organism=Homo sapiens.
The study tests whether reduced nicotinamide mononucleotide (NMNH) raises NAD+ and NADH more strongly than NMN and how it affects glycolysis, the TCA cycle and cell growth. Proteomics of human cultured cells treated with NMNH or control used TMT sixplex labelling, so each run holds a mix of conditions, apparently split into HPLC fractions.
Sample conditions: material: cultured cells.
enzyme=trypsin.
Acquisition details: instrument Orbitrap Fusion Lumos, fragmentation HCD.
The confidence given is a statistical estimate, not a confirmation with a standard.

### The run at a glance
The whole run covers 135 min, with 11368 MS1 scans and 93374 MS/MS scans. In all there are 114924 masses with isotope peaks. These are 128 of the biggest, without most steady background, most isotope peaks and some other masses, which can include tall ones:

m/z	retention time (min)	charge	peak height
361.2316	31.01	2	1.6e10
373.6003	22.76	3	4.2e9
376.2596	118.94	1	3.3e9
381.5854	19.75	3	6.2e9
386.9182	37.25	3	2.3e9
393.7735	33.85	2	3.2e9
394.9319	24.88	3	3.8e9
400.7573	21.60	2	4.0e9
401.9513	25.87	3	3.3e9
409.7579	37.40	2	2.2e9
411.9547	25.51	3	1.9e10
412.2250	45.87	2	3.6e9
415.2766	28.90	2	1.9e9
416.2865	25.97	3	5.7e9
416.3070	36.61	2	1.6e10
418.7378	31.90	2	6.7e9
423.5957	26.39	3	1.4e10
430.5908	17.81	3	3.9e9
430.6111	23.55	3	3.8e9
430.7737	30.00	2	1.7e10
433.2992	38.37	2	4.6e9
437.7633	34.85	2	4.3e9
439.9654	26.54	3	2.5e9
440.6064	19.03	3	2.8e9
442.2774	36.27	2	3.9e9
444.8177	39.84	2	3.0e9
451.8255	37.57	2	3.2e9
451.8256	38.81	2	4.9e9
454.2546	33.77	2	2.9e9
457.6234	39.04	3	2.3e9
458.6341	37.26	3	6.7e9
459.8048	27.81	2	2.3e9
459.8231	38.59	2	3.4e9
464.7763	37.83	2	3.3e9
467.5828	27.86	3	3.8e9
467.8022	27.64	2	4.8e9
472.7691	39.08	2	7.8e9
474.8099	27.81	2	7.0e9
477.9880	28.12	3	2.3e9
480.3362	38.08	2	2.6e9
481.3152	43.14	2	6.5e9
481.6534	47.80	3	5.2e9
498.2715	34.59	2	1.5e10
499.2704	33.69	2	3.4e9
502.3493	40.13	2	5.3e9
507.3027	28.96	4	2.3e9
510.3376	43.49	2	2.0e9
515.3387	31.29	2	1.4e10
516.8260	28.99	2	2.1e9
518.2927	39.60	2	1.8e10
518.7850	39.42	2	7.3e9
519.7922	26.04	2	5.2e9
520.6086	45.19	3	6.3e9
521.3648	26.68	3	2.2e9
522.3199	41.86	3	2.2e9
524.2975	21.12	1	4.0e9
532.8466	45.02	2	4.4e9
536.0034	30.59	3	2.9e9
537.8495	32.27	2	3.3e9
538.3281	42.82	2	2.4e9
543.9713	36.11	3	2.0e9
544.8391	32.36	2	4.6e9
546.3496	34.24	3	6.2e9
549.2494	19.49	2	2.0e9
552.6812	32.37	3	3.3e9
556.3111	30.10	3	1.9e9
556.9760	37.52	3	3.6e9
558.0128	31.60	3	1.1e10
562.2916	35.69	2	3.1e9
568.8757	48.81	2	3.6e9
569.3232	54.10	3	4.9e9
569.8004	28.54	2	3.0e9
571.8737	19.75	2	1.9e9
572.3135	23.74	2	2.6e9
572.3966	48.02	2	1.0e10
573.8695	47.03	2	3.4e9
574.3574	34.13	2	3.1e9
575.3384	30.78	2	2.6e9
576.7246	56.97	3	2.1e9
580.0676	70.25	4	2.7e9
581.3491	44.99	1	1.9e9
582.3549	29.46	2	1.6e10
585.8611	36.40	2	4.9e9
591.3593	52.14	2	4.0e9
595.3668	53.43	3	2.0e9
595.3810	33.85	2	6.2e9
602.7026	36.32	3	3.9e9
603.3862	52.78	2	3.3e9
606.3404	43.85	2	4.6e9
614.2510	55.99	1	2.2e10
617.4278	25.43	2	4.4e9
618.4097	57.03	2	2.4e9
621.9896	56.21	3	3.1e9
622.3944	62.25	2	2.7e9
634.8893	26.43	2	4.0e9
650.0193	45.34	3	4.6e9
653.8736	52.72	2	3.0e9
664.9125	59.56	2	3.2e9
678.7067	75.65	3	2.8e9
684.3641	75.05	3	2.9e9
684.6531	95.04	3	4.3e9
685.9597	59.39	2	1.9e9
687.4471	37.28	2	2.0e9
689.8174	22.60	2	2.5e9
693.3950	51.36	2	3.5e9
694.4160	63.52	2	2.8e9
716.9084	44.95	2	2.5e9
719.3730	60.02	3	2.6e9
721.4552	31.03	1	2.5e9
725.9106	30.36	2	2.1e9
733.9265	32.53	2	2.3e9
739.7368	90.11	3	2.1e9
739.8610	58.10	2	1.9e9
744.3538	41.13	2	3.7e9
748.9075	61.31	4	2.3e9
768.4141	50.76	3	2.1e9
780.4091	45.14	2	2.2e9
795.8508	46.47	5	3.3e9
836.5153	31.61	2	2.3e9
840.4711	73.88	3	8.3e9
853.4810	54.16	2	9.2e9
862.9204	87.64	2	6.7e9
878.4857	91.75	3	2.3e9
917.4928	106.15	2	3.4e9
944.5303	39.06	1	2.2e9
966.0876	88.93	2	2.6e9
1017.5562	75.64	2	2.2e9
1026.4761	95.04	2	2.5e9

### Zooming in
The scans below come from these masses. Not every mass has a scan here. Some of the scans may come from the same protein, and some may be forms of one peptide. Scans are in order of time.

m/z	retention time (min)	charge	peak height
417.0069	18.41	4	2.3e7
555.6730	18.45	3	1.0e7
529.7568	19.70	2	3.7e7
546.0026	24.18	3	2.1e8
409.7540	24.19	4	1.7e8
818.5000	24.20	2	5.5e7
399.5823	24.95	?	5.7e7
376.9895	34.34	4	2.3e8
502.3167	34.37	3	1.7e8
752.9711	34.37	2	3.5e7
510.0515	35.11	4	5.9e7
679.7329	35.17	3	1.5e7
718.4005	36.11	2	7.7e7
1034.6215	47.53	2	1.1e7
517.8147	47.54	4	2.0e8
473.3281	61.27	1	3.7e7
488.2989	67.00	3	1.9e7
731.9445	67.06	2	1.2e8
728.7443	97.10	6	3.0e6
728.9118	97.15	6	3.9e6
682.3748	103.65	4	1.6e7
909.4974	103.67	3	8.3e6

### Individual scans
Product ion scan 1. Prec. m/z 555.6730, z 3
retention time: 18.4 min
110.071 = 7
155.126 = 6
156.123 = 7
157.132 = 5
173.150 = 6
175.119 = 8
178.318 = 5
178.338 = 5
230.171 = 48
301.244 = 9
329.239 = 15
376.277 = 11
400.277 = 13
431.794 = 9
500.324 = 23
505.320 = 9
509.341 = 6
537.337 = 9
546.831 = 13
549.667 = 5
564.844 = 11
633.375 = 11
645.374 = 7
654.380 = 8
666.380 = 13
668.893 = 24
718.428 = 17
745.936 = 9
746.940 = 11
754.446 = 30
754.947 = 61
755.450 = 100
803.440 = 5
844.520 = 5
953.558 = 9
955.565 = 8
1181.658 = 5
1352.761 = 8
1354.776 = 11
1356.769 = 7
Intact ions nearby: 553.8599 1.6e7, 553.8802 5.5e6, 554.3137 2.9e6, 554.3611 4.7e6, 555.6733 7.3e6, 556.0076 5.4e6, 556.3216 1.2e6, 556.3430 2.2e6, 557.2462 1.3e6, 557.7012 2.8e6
Suggested sequence: [+229.1629]-VAHEHK[+229.1629]EK[+229.1629], probability 0.99
Ion assignments: 110.071 = H immonium, 230.171 = intact tag, 301.244 = a1+, 329.239 = b1+, 376.277 = y1+, 400.277 = b2+, 431.794 = y3++, 500.324 = y4++, 505.320 = y2+, 509.341 = a3+, 537.337 = b3+, 549.667 = p-H2O+++, 564.844 = y5++, 633.375 = y6++, 645.374 = b7++, 666.380 = b4+, 668.893 = y7++, 803.440 = b5+

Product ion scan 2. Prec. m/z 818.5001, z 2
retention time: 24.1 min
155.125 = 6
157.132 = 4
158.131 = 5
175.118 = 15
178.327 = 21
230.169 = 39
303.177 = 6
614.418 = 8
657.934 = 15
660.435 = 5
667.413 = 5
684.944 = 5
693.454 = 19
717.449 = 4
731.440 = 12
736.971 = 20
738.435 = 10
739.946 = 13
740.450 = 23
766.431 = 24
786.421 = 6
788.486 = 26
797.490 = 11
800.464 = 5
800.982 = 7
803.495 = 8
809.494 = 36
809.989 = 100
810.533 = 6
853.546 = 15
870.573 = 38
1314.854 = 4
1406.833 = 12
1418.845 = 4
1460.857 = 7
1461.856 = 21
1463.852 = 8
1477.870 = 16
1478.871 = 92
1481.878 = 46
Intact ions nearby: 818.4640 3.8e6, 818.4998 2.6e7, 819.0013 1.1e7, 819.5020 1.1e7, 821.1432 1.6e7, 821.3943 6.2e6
Suggested sequence: YSASK[+229.1629]PLK[+229.1629]GAR, probability 0.99
Ion assignments: 175.118 = y1+, 230.169 = intact tag, 303.177 = y3+, 614.418 = y7++, 657.934 = y8++, 660.435 = y4+, 667.413 = b8++, 684.944 = y9-NH3++, 693.454 = y9++, 731.440 = b10++, 736.971 = y10++, 738.435 = a5+, 766.431 = b5+, 809.494 = p-H2O++, 809.989 = p-NH3++, 853.546 = y6-NH3+, 870.573 = y6+, 1314.854 = y8+

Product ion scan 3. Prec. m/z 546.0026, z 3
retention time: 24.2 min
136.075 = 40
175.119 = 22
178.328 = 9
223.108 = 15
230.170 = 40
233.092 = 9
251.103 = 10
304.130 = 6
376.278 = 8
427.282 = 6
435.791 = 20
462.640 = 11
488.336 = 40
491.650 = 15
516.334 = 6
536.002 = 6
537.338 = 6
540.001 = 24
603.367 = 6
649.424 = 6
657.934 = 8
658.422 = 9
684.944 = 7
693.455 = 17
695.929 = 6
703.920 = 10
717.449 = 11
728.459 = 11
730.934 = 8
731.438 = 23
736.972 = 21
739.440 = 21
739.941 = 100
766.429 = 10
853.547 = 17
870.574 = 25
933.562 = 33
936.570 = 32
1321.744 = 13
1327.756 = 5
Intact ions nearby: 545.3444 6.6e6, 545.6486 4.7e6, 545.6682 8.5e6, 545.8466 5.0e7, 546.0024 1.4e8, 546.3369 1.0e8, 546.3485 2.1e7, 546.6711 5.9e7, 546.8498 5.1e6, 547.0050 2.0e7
Same neutral mass as scan 2, at another charge and at about the same time. The peaks in common include scan 2's b5+, b10++, y1+, y6+, y8++, y9++ and y10++.
Suggested sequence: YSASK[+229.1629]PLK[+229.1629]GAR, probability 0.99
Ion assignments: 136.075 = Y immonium, 175.119 = y1+, 223.108 = a2+, 230.170 = intact tag, 233.092 = b2-H2O+, 251.103 = b2+, 304.130 = b3-H2O+, 427.282 = y6-NH3++, 435.791 = y6++, 462.640 = y9+++, 491.650 = y10+++, 516.334 = int. ASK[+229.1629], 540.001 = p-H2O+++, 603.367 = int. SASK[+229.1629], 649.424 = y8-NH3++, 657.934 = y8++, 684.944 = y9-NH3++, 693.455 = y9++, 695.929 = b9++, 728.459 = y10-NH3++, 731.438 = b10++, 736.972 = y10++, 766.429 = b5+, 853.547 = y6-NH3+, 870.574 = y6+

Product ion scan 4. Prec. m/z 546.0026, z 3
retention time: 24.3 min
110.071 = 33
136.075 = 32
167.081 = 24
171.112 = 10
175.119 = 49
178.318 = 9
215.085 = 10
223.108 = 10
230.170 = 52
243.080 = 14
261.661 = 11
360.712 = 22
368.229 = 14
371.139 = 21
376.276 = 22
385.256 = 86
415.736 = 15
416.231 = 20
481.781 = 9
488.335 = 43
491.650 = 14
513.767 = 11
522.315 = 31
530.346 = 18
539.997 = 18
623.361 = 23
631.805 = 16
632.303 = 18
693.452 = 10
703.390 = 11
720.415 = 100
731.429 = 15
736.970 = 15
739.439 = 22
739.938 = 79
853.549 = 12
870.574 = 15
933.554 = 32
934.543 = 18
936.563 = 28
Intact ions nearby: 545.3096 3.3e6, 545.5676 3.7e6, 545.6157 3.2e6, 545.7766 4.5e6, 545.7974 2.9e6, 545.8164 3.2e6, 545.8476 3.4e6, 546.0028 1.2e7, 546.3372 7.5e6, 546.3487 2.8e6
Same precursor as scan 3 and at about the same time. Shared peaks include scan 3's y1+, y6+, y9++, y10++ and y10+++.
Suggested sequence: YSASK[+229.1629]PLK[+229.1629]GAR, probability 0.80
Ion assignments: 136.075 = Y immonium, 175.119 = y1+, 223.108 = a2+, 230.170 = intact tag, 491.650 = y10+++, 539.997 = p-H2O+++, 693.452 = y9++, 736.970 = y10++, 853.549 = y6-NH3+, 870.574 = y6+

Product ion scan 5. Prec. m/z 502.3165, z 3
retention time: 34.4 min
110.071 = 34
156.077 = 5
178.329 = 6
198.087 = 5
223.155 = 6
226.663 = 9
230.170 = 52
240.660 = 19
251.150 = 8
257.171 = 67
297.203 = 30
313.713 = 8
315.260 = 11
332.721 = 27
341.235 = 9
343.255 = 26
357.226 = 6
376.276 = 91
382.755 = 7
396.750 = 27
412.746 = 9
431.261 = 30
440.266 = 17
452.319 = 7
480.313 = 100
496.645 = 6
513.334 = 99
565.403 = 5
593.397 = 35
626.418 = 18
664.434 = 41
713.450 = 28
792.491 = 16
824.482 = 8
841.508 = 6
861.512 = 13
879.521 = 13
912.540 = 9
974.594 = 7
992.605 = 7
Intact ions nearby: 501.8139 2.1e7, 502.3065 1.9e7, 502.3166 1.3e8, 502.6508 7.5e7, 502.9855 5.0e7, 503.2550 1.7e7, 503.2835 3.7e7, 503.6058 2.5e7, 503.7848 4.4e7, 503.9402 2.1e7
Suggested sequence: [+229.1629]-IHLAQSLHK[+229.1629], probability 0.99
Ion assignments: 110.071 = H immonium, 223.155 = int. HL-CO, 230.170 = intact tag, 240.660 = b2++, 251.150 = int. HL, 257.171 = y2++, 297.203 = b3++, 313.713 = y3++, 315.260 = a1+, 332.721 = b4++, 343.255 = b1+, 357.226 = y4++, 376.276 = y1+, 396.750 = b5++, 412.746 = y5-NH3++, 431.261 = b6-H2O++, 440.266 = b6++, 452.319 = a2+, 480.313 = b2+, 496.645 = p-NH3+++, 513.334 = y2+, 565.403 = a3+, 593.397 = b3+, 626.418 = y3+, 664.434 = b4+, 713.450 = y4+, 792.491 = b5+, 824.482 = y5-NH3+, 841.508 = y5+, 861.512 = b6-H2O+, 879.521 = b6+, 912.540 = y6+, 974.594 = b7-H2O+, 992.605 = b7+

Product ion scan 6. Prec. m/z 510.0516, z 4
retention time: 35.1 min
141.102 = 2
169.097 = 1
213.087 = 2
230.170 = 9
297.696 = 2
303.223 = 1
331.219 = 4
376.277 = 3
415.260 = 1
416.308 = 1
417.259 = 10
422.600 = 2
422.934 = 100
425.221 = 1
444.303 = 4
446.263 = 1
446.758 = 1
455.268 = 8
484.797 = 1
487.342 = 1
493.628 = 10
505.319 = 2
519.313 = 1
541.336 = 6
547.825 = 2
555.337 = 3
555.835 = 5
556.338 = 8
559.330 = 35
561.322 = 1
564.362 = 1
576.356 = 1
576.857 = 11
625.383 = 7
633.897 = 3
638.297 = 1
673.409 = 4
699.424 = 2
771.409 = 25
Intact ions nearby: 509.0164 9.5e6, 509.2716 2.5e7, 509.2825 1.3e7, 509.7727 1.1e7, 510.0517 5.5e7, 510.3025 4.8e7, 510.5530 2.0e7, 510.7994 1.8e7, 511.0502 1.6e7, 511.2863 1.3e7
Suggested sequence: [+229.1629]-TLDPDPAIRRPAEK[+229.1629], probability 0.99
Ion assignments: 141.102 = int. PA-CO, 169.097 = int. PA, 213.087 = int. DP, 230.170 = intact tag, 303.223 = a1+, 331.219 = b1+, 376.277 = y1+, 415.260 = y5++, 416.308 = a2+, 422.934 = y9+++, 444.303 = b2+, 484.797 = y6-NH3++, 493.628 = y11+++, 505.319 = y2+, 541.336 = y7-NH3++, 559.330 = b3+, 576.356 = y3+, 576.857 = y8-NH3++, 625.383 = y9-NH3++, 633.897 = y9++, 673.409 = y4+, 771.409 = b5+

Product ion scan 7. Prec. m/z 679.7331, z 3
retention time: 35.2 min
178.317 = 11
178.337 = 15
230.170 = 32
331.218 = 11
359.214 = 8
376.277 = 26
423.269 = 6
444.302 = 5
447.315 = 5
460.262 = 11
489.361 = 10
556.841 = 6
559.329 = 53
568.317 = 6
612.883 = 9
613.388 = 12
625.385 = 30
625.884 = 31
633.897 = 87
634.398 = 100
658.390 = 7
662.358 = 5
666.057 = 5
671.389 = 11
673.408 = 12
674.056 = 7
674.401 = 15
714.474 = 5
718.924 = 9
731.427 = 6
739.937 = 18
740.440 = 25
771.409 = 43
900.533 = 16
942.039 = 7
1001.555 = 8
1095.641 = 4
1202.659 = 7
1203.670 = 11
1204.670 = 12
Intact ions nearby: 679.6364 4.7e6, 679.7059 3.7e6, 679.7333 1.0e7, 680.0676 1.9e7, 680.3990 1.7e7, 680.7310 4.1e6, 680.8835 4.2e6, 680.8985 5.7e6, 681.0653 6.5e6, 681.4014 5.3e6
Same neutral mass as scan 6, in a different charge state and at about the same time. Shared peaks include scan 6's b1+, b2+, b3+, b5+, y1+, y4+ and y9++.
Suggested sequence: [+229.1629]-TLDPDPAIRRPAEK[+229.1629], probability 0.99
Ion assignments: 230.170 = intact tag, 331.218 = b1+, 376.277 = y1+, 444.302 = b2+, 559.329 = b3+, 625.385 = y9-NH3++, 625.884 = y9-NH3++ isotope, 633.897 = y9++, 634.398 = y9++ isotope, 673.408 = y4+, 674.056 = p-NH3+++, 731.427 = b11++, 739.937 = y11++, 740.440 = y11++ isotope, 771.409 = b5+

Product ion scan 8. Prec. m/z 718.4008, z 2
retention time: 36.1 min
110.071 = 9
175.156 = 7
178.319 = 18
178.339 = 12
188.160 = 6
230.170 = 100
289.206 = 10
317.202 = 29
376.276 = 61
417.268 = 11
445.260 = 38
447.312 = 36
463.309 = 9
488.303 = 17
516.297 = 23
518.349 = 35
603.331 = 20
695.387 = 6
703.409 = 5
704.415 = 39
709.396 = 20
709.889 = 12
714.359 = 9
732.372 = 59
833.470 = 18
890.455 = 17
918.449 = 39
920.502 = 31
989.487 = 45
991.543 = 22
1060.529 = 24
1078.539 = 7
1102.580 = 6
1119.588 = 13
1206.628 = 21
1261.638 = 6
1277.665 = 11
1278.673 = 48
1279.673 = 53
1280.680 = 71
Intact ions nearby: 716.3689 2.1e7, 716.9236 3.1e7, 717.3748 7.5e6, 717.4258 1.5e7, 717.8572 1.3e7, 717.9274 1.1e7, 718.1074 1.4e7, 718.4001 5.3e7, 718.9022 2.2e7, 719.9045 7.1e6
Suggested sequence: [+229.1629]-SQASEWAAK[+229.1629], probability 0.99
Ion assignments: 230.170 = intact tag, 289.206 = a1+, 317.202 = b1+, 376.276 = y1+, 417.268 = a2+, 445.260 = b2+, 447.312 = y2+, 488.303 = a3+, 516.297 = b3+, 518.349 = y3+, 603.331 = b4+, 709.396 = p-H2O++, 709.889 = p-NH3++, 714.359 = b5-H2O+, 732.372 = b5+, 833.470 = y5+, 890.455 = a6+, 918.449 = b6+, 920.502 = y6+, 989.487 = b7+, 991.543 = y7+, 1060.529 = b8+, 1102.580 = y8-NH3+, 1119.588 = y8+

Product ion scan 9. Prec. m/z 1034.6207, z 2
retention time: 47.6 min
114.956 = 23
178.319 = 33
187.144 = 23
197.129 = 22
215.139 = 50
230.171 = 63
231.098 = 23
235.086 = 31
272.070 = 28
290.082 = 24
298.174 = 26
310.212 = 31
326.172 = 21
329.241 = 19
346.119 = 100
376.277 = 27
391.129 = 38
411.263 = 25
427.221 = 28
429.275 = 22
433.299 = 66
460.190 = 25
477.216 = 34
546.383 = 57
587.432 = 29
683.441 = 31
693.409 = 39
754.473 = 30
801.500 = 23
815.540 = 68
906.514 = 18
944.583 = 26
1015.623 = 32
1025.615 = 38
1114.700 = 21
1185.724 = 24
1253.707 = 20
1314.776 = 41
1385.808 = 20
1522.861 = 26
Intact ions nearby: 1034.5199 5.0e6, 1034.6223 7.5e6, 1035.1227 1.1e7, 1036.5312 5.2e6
Suggested sequence: [+229.1629]-K[+229.1629]LDEAVAEAHLGK[+229.1629], probability 0.99
Ion assignments: 230.171 = intact tag, 376.277 = y1+, 433.299 = y2+, 546.383 = y3+, 587.432 = b1+, 683.441 = y4+, 693.409 = b9++, 754.473 = y5+, 815.540 = b3+, 944.583 = b4+, 1015.623 = b5+, 1025.615 = p-H2O++, 1114.700 = b6+, 1185.724 = b7+, 1253.707 = y10+, 1314.776 = b8+, 1385.808 = b9+, 1522.861 = b10+

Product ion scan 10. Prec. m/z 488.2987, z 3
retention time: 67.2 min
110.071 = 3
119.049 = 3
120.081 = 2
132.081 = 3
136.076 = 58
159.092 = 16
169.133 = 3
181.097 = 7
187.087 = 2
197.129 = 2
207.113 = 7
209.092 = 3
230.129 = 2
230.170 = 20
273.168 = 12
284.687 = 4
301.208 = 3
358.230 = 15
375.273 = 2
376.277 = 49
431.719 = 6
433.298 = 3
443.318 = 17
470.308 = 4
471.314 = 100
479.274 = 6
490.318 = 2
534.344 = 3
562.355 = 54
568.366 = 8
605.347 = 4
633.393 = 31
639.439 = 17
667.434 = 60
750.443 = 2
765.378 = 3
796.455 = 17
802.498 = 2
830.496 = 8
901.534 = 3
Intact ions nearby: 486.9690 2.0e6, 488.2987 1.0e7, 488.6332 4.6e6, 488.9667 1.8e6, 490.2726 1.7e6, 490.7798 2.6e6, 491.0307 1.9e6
Suggested sequence: [+229.1629]-AGIPVYAWK[+229.1629], probability 0.99
Ion assignments: 136.076 = Y immonium, 159.092 = W immonium, 169.133 = int. PV-CO, 197.129 = int. PV, 230.170 = intact tag, 273.168 = y2-NH3++, 301.208 = b1+, 358.230 = b2+, 376.277 = y1+, 443.318 = a3+, 471.314 = b3+, 562.355 = y2+, 568.366 = b4+, 633.393 = y3+, 639.439 = a5+, 667.434 = b5+, 796.455 = y4+, 802.498 = a6+, 830.496 = b6+, 901.534 = b7+

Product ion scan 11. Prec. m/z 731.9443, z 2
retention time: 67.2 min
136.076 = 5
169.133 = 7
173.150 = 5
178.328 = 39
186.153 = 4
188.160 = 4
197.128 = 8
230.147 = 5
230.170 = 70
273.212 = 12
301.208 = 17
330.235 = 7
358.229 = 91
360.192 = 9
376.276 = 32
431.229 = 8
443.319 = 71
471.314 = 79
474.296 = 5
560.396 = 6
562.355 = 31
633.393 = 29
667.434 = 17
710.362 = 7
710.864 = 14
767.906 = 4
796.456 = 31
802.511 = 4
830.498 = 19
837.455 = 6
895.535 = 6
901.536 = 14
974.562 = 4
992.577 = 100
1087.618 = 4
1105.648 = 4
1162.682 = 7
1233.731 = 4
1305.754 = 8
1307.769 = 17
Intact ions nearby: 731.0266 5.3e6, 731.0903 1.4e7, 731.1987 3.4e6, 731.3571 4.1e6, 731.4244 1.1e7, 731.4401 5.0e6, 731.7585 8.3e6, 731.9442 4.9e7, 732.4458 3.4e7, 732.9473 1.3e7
The same neutral mass as scan 10, in a different charge state and at about the same time. Recurring here: scan 10's b3+, b5+, b6+, b7+, y1+, y2+, y3+ and y4+.
Suggested sequence: [+229.1629]-AGIPVYAWK[+229.1629], probability 0.99
Ion assignments: 136.076 = Y immonium, 169.133 = int. PV-CO, 197.128 = int. PV, 230.170 = intact tag, 273.212 = a1+, 301.208 = b1+, 330.235 = a2+, 358.229 = b2+, 360.192 = int. PVY, 376.276 = y1+, 431.229 = int. PVYA, 443.319 = a3+, 471.314 = b3+, 562.355 = y2+, 633.393 = y3+, 667.434 = b5+, 796.456 = y4+, 830.498 = b6+, 901.536 = b7+, 992.577 = y6+, 1087.618 = b8+, 1162.682 = y8+

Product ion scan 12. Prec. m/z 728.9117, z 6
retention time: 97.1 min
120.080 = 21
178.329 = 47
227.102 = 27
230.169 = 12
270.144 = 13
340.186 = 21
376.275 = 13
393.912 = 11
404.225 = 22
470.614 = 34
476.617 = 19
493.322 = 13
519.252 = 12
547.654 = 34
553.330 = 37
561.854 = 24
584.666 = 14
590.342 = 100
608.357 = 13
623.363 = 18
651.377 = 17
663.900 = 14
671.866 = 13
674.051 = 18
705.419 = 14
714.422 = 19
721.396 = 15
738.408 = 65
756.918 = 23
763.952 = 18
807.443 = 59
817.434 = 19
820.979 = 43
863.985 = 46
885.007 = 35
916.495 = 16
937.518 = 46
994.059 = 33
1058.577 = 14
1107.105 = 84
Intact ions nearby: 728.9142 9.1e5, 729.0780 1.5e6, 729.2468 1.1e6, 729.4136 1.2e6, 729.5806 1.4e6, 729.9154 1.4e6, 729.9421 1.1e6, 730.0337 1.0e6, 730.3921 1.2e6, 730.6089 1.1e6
Suggested sequence: [+229.1629]-LGDK[+229.1629]IHGFTVNQVTSVPELFLTAVK[+229.1629]LTHDDTGAR via the M+1 peak, probability 0.99
Ion assignments: 120.080 = F immonium, 227.102 = int. PE, 230.169 = intact tag, 340.186 = int. PEL, 393.912 = b7+++, 404.225 = y4+, 476.617 = b9+++, 493.322 = b5++, 519.252 = y5+, 547.654 = b11+++, 561.854 = b6++, 590.342 = b12+++, 623.363 = b13+++, 663.900 = b8++, 671.866 = y10++, 705.419 = b9-H2O++, 714.422 = b9++, 721.396 = y11++, 738.408 = y18+++, 756.918 = y12++, 763.952 = b10++, 807.443 = y13++, 820.979 = b11++, 863.985 = y14++, 885.007 = b12++, 937.518 = y15++, 994.059 = y16++, 1058.577 = y17++, 1107.105 = y18++

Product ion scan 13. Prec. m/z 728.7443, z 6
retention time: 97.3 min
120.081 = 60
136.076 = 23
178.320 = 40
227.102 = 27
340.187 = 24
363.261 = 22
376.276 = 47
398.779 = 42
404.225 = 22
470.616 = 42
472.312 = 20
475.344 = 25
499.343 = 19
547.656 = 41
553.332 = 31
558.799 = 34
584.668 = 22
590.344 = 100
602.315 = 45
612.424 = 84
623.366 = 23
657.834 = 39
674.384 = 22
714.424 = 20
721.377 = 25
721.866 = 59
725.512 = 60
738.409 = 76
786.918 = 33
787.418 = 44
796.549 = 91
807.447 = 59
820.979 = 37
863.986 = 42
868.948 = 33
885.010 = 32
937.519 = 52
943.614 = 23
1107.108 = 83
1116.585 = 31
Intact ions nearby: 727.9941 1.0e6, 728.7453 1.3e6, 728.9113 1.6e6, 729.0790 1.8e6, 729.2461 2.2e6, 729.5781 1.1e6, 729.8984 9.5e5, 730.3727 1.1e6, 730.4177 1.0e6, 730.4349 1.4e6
Suggested sequence: [+229.1629]-LGDK[+229.1629]IHGFTVNQVTSVPELFLTAVK[+229.1629]LTHDDTGAR, probability 0.90
Ion assignments: 120.081 = F immonium, 227.102 = int. PE, 340.187 = int. PEL, 404.225 = y4+, 547.656 = b11+++, 590.344 = b12+++, 623.366 = b13+++, 714.424 = b9++, 738.409 = y18+++, 807.447 = y13++, 820.979 = b11++, 863.986 = y14++, 885.010 = b12++, 937.519 = y15++, 1107.108 = y18++

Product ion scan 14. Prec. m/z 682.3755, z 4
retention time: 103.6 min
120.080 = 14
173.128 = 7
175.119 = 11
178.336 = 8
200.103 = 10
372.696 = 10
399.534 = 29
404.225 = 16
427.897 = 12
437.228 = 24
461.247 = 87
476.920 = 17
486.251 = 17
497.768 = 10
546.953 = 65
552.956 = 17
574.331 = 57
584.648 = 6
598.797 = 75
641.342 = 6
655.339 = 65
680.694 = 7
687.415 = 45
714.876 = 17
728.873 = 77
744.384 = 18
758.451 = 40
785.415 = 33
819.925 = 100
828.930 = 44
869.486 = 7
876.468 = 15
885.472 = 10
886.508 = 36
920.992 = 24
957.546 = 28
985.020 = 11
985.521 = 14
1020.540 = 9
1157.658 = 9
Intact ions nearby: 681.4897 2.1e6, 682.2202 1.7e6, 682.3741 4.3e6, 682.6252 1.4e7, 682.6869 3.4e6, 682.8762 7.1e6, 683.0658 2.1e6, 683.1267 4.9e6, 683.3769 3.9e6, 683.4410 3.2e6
Suggested sequence: [+229.1629]-RDGADIHSDLFISIAQALLGGTAR, probability 0.99
Ion assignments: 120.080 = F immonium, 175.119 = y1+, 200.103 = int. AQ, 372.696 = b5++, 399.534 = b9+++, 404.225 = y4+, 437.228 = b10+++, 461.247 = y5+, 486.251 = b11+++, 497.768 = b7++, 552.956 = b13+++, 574.331 = y6+, 598.797 = b9++, 655.339 = b10++, 680.694 = b17+++, 687.415 = y7+, 728.873 = b11++, 744.384 = b5+, 758.451 = y8+, 785.415 = b12++, 819.925 = b13-H2O++, 828.930 = b13++, 869.486 = y9-NH3+, 876.468 = b14-H2O++, 885.472 = b14++, 886.508 = y9+, 920.992 = b15++, 957.546 = y10+, 985.020 = b16++, 985.521 = b16++ isotope, 1020.540 = b17++, 1157.658 = y12+

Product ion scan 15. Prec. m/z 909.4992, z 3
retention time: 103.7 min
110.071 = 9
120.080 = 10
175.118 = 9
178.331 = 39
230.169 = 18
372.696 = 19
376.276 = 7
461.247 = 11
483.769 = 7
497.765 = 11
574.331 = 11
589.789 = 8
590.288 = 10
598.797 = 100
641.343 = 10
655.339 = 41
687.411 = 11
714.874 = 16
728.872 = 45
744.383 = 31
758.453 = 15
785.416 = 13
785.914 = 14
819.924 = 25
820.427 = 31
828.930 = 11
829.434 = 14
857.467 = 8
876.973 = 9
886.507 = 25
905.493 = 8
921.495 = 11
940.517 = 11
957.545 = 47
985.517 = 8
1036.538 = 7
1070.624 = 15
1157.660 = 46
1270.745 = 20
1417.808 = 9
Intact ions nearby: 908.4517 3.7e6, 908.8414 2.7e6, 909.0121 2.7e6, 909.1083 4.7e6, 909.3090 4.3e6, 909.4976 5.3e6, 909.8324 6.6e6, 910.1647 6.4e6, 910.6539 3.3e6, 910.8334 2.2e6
The same neutral mass as scan 14, at another charge and at about the same time. The peaks in common include scan 14's y1+, y5+, y6+, y7+, y8+, y9+, y10+ and y12+.
Suggested sequence: [+229.1629]-RDGADIHSDLFISIAQALLGGTAR, probability 0.99
Ion assignments: 110.071 = H immonium, 120.080 = F immonium, 175.118 = y1+, 230.169 = intact tag, 372.696 = b5++, 461.247 = y5+, 497.765 = b7++, 574.331 = y6+, 589.789 = b9-H2O++, 590.288 = b9-NH3++, 598.797 = b9++, 655.339 = b10++, 687.411 = y7+, 728.872 = b11++, 744.383 = b5+, 758.453 = y8+, 785.416 = b12++, 785.914 = b12++ isotope, 819.924 = b13-H2O++, 820.427 = b13-H2O++ isotope, 828.930 = b13++, 829.434 = b13++ isotope, 857.467 = b6+, 886.507 = y9+, 940.517 = y10-NH3+, 957.545 = y10+, 1070.624 = y11+, 1157.660 = y12+, 1270.745 = y13+, 1417.808 = y14+

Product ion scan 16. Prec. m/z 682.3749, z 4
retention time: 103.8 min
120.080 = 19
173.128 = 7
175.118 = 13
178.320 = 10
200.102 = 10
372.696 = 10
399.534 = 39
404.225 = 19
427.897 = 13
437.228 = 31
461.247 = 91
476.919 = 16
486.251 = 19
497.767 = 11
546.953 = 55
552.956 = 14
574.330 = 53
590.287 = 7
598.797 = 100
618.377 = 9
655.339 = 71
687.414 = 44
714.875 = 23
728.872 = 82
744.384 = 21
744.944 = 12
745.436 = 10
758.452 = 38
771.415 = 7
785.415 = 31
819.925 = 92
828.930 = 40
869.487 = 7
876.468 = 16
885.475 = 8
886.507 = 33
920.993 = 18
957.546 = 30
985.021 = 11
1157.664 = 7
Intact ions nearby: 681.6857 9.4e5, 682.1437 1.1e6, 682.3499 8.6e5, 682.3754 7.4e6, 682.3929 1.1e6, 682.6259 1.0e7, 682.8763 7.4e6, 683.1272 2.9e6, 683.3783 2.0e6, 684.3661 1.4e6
The same precursor as scan 14 and at about the same time. Shared peaks include scan 14's y4+, y5+, y6+, y7+, y8+, y9+, y10+ and y12+.
Suggested sequence: [+229.1629]-RDGADIHSDLFISIAQALLGGTAR, probability 0.99
Ion assignments: 120.080 = F immonium, 175.118 = y1+, 200.102 = int. AQ, 372.696 = b5++, 399.534 = b9+++, 404.225 = y4+, 437.228 = b10+++, 461.247 = y5+, 486.251 = b11+++, 497.767 = b7++, 552.956 = b13+++, 574.330 = y6+, 590.287 = b9-NH3++, 598.797 = b9++, 655.339 = b10++, 687.414 = y7+, 728.872 = b11++, 744.384 = b5+, 758.452 = y8+, 785.415 = b12++, 819.925 = b13-H2O++, 828.930 = b13++, 869.487 = y9-NH3+, 876.468 = b14-H2O++, 885.475 = b14++, 886.507 = y9+, 920.993 = b15++, 957.546 = y10+, 985.021 = b16++, 1157.664 = y12+

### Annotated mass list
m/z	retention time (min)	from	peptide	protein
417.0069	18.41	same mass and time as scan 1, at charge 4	[+229.1629]-VAHEHK[+229.1629]EK[+229.1629]	NUP107
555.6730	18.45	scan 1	[+229.1629]-VAHEHK[+229.1629]EK[+229.1629]	NUP107
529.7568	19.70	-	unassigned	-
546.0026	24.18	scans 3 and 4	YSASK[+229.1629]PLK[+229.1629]GAR	AHCY
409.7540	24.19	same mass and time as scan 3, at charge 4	YSASK[+229.1629]PLK[+229.1629]GAR	AHCY
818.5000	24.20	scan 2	YSASK[+229.1629]PLK[+229.1629]GAR	AHCY
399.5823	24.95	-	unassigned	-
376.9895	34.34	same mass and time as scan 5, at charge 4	[+229.1629]-IHLAQSLHK[+229.1629]	CSE1L
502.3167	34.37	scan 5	[+229.1629]-IHLAQSLHK[+229.1629]	CSE1L
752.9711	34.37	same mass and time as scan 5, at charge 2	[+229.1629]-IHLAQSLHK[+229.1629]	CSE1L
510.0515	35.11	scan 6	[+229.1629]-TLDPDPAIRRPAEK[+229.1629]	CSE1L
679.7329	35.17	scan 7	[+229.1629]-TLDPDPAIRRPAEK[+229.1629]	CSE1L
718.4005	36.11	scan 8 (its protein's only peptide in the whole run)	[+229.1629]-SQASEWAAK[+229.1629]	GNPDA1 (rests on one peptide)
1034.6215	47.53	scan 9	[+229.1629]-K[+229.1629]LDEAVAEAHLGK[+229.1629]	AHCY
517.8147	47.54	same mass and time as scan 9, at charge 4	[+229.1629]-K[+229.1629]LDEAVAEAHLGK[+229.1629]	AHCY
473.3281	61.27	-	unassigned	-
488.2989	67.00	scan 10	[+229.1629]-AGIPVYAWK[+229.1629]	AHCY
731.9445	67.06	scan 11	[+229.1629]-AGIPVYAWK[+229.1629]	AHCY
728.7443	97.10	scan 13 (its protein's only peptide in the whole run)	[+229.1629]-LGDK[+229.1629]IHGFTVNQVTSVPELFLTAVK[+229.1629]LTHDDTGAR	PITRM1 (rests on one peptide)
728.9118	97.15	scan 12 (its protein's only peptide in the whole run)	[+229.1629]-LGDK[+229.1629]IHGFTVNQVTSVPELFLTAVK[+229.1629]LTHDDTGAR via the M+1 peak	PITRM1 (rests on one peptide)
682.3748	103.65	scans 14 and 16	[+229.1629]-RDGADIHSDLFISIAQALLGGTAR	DNAJA3
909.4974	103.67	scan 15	[+229.1629]-RDGADIHSDLFISIAQALLGGTAR	DNAJA3

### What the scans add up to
- Scans 2, 3, 9, 10 and 11: 3 peptides of Adenosylhomocysteinase (AHCY, P23526). These scans cover residues 39-49, 95-103 and 389-401 of its 432 residues. Scan 4 may belong here too.
- Scans 5, 6 and 7: 2 peptides of Exportin-2 (CSE1L, P55060). These scans cover residues 18-31 and 926-934 of its 971 residues.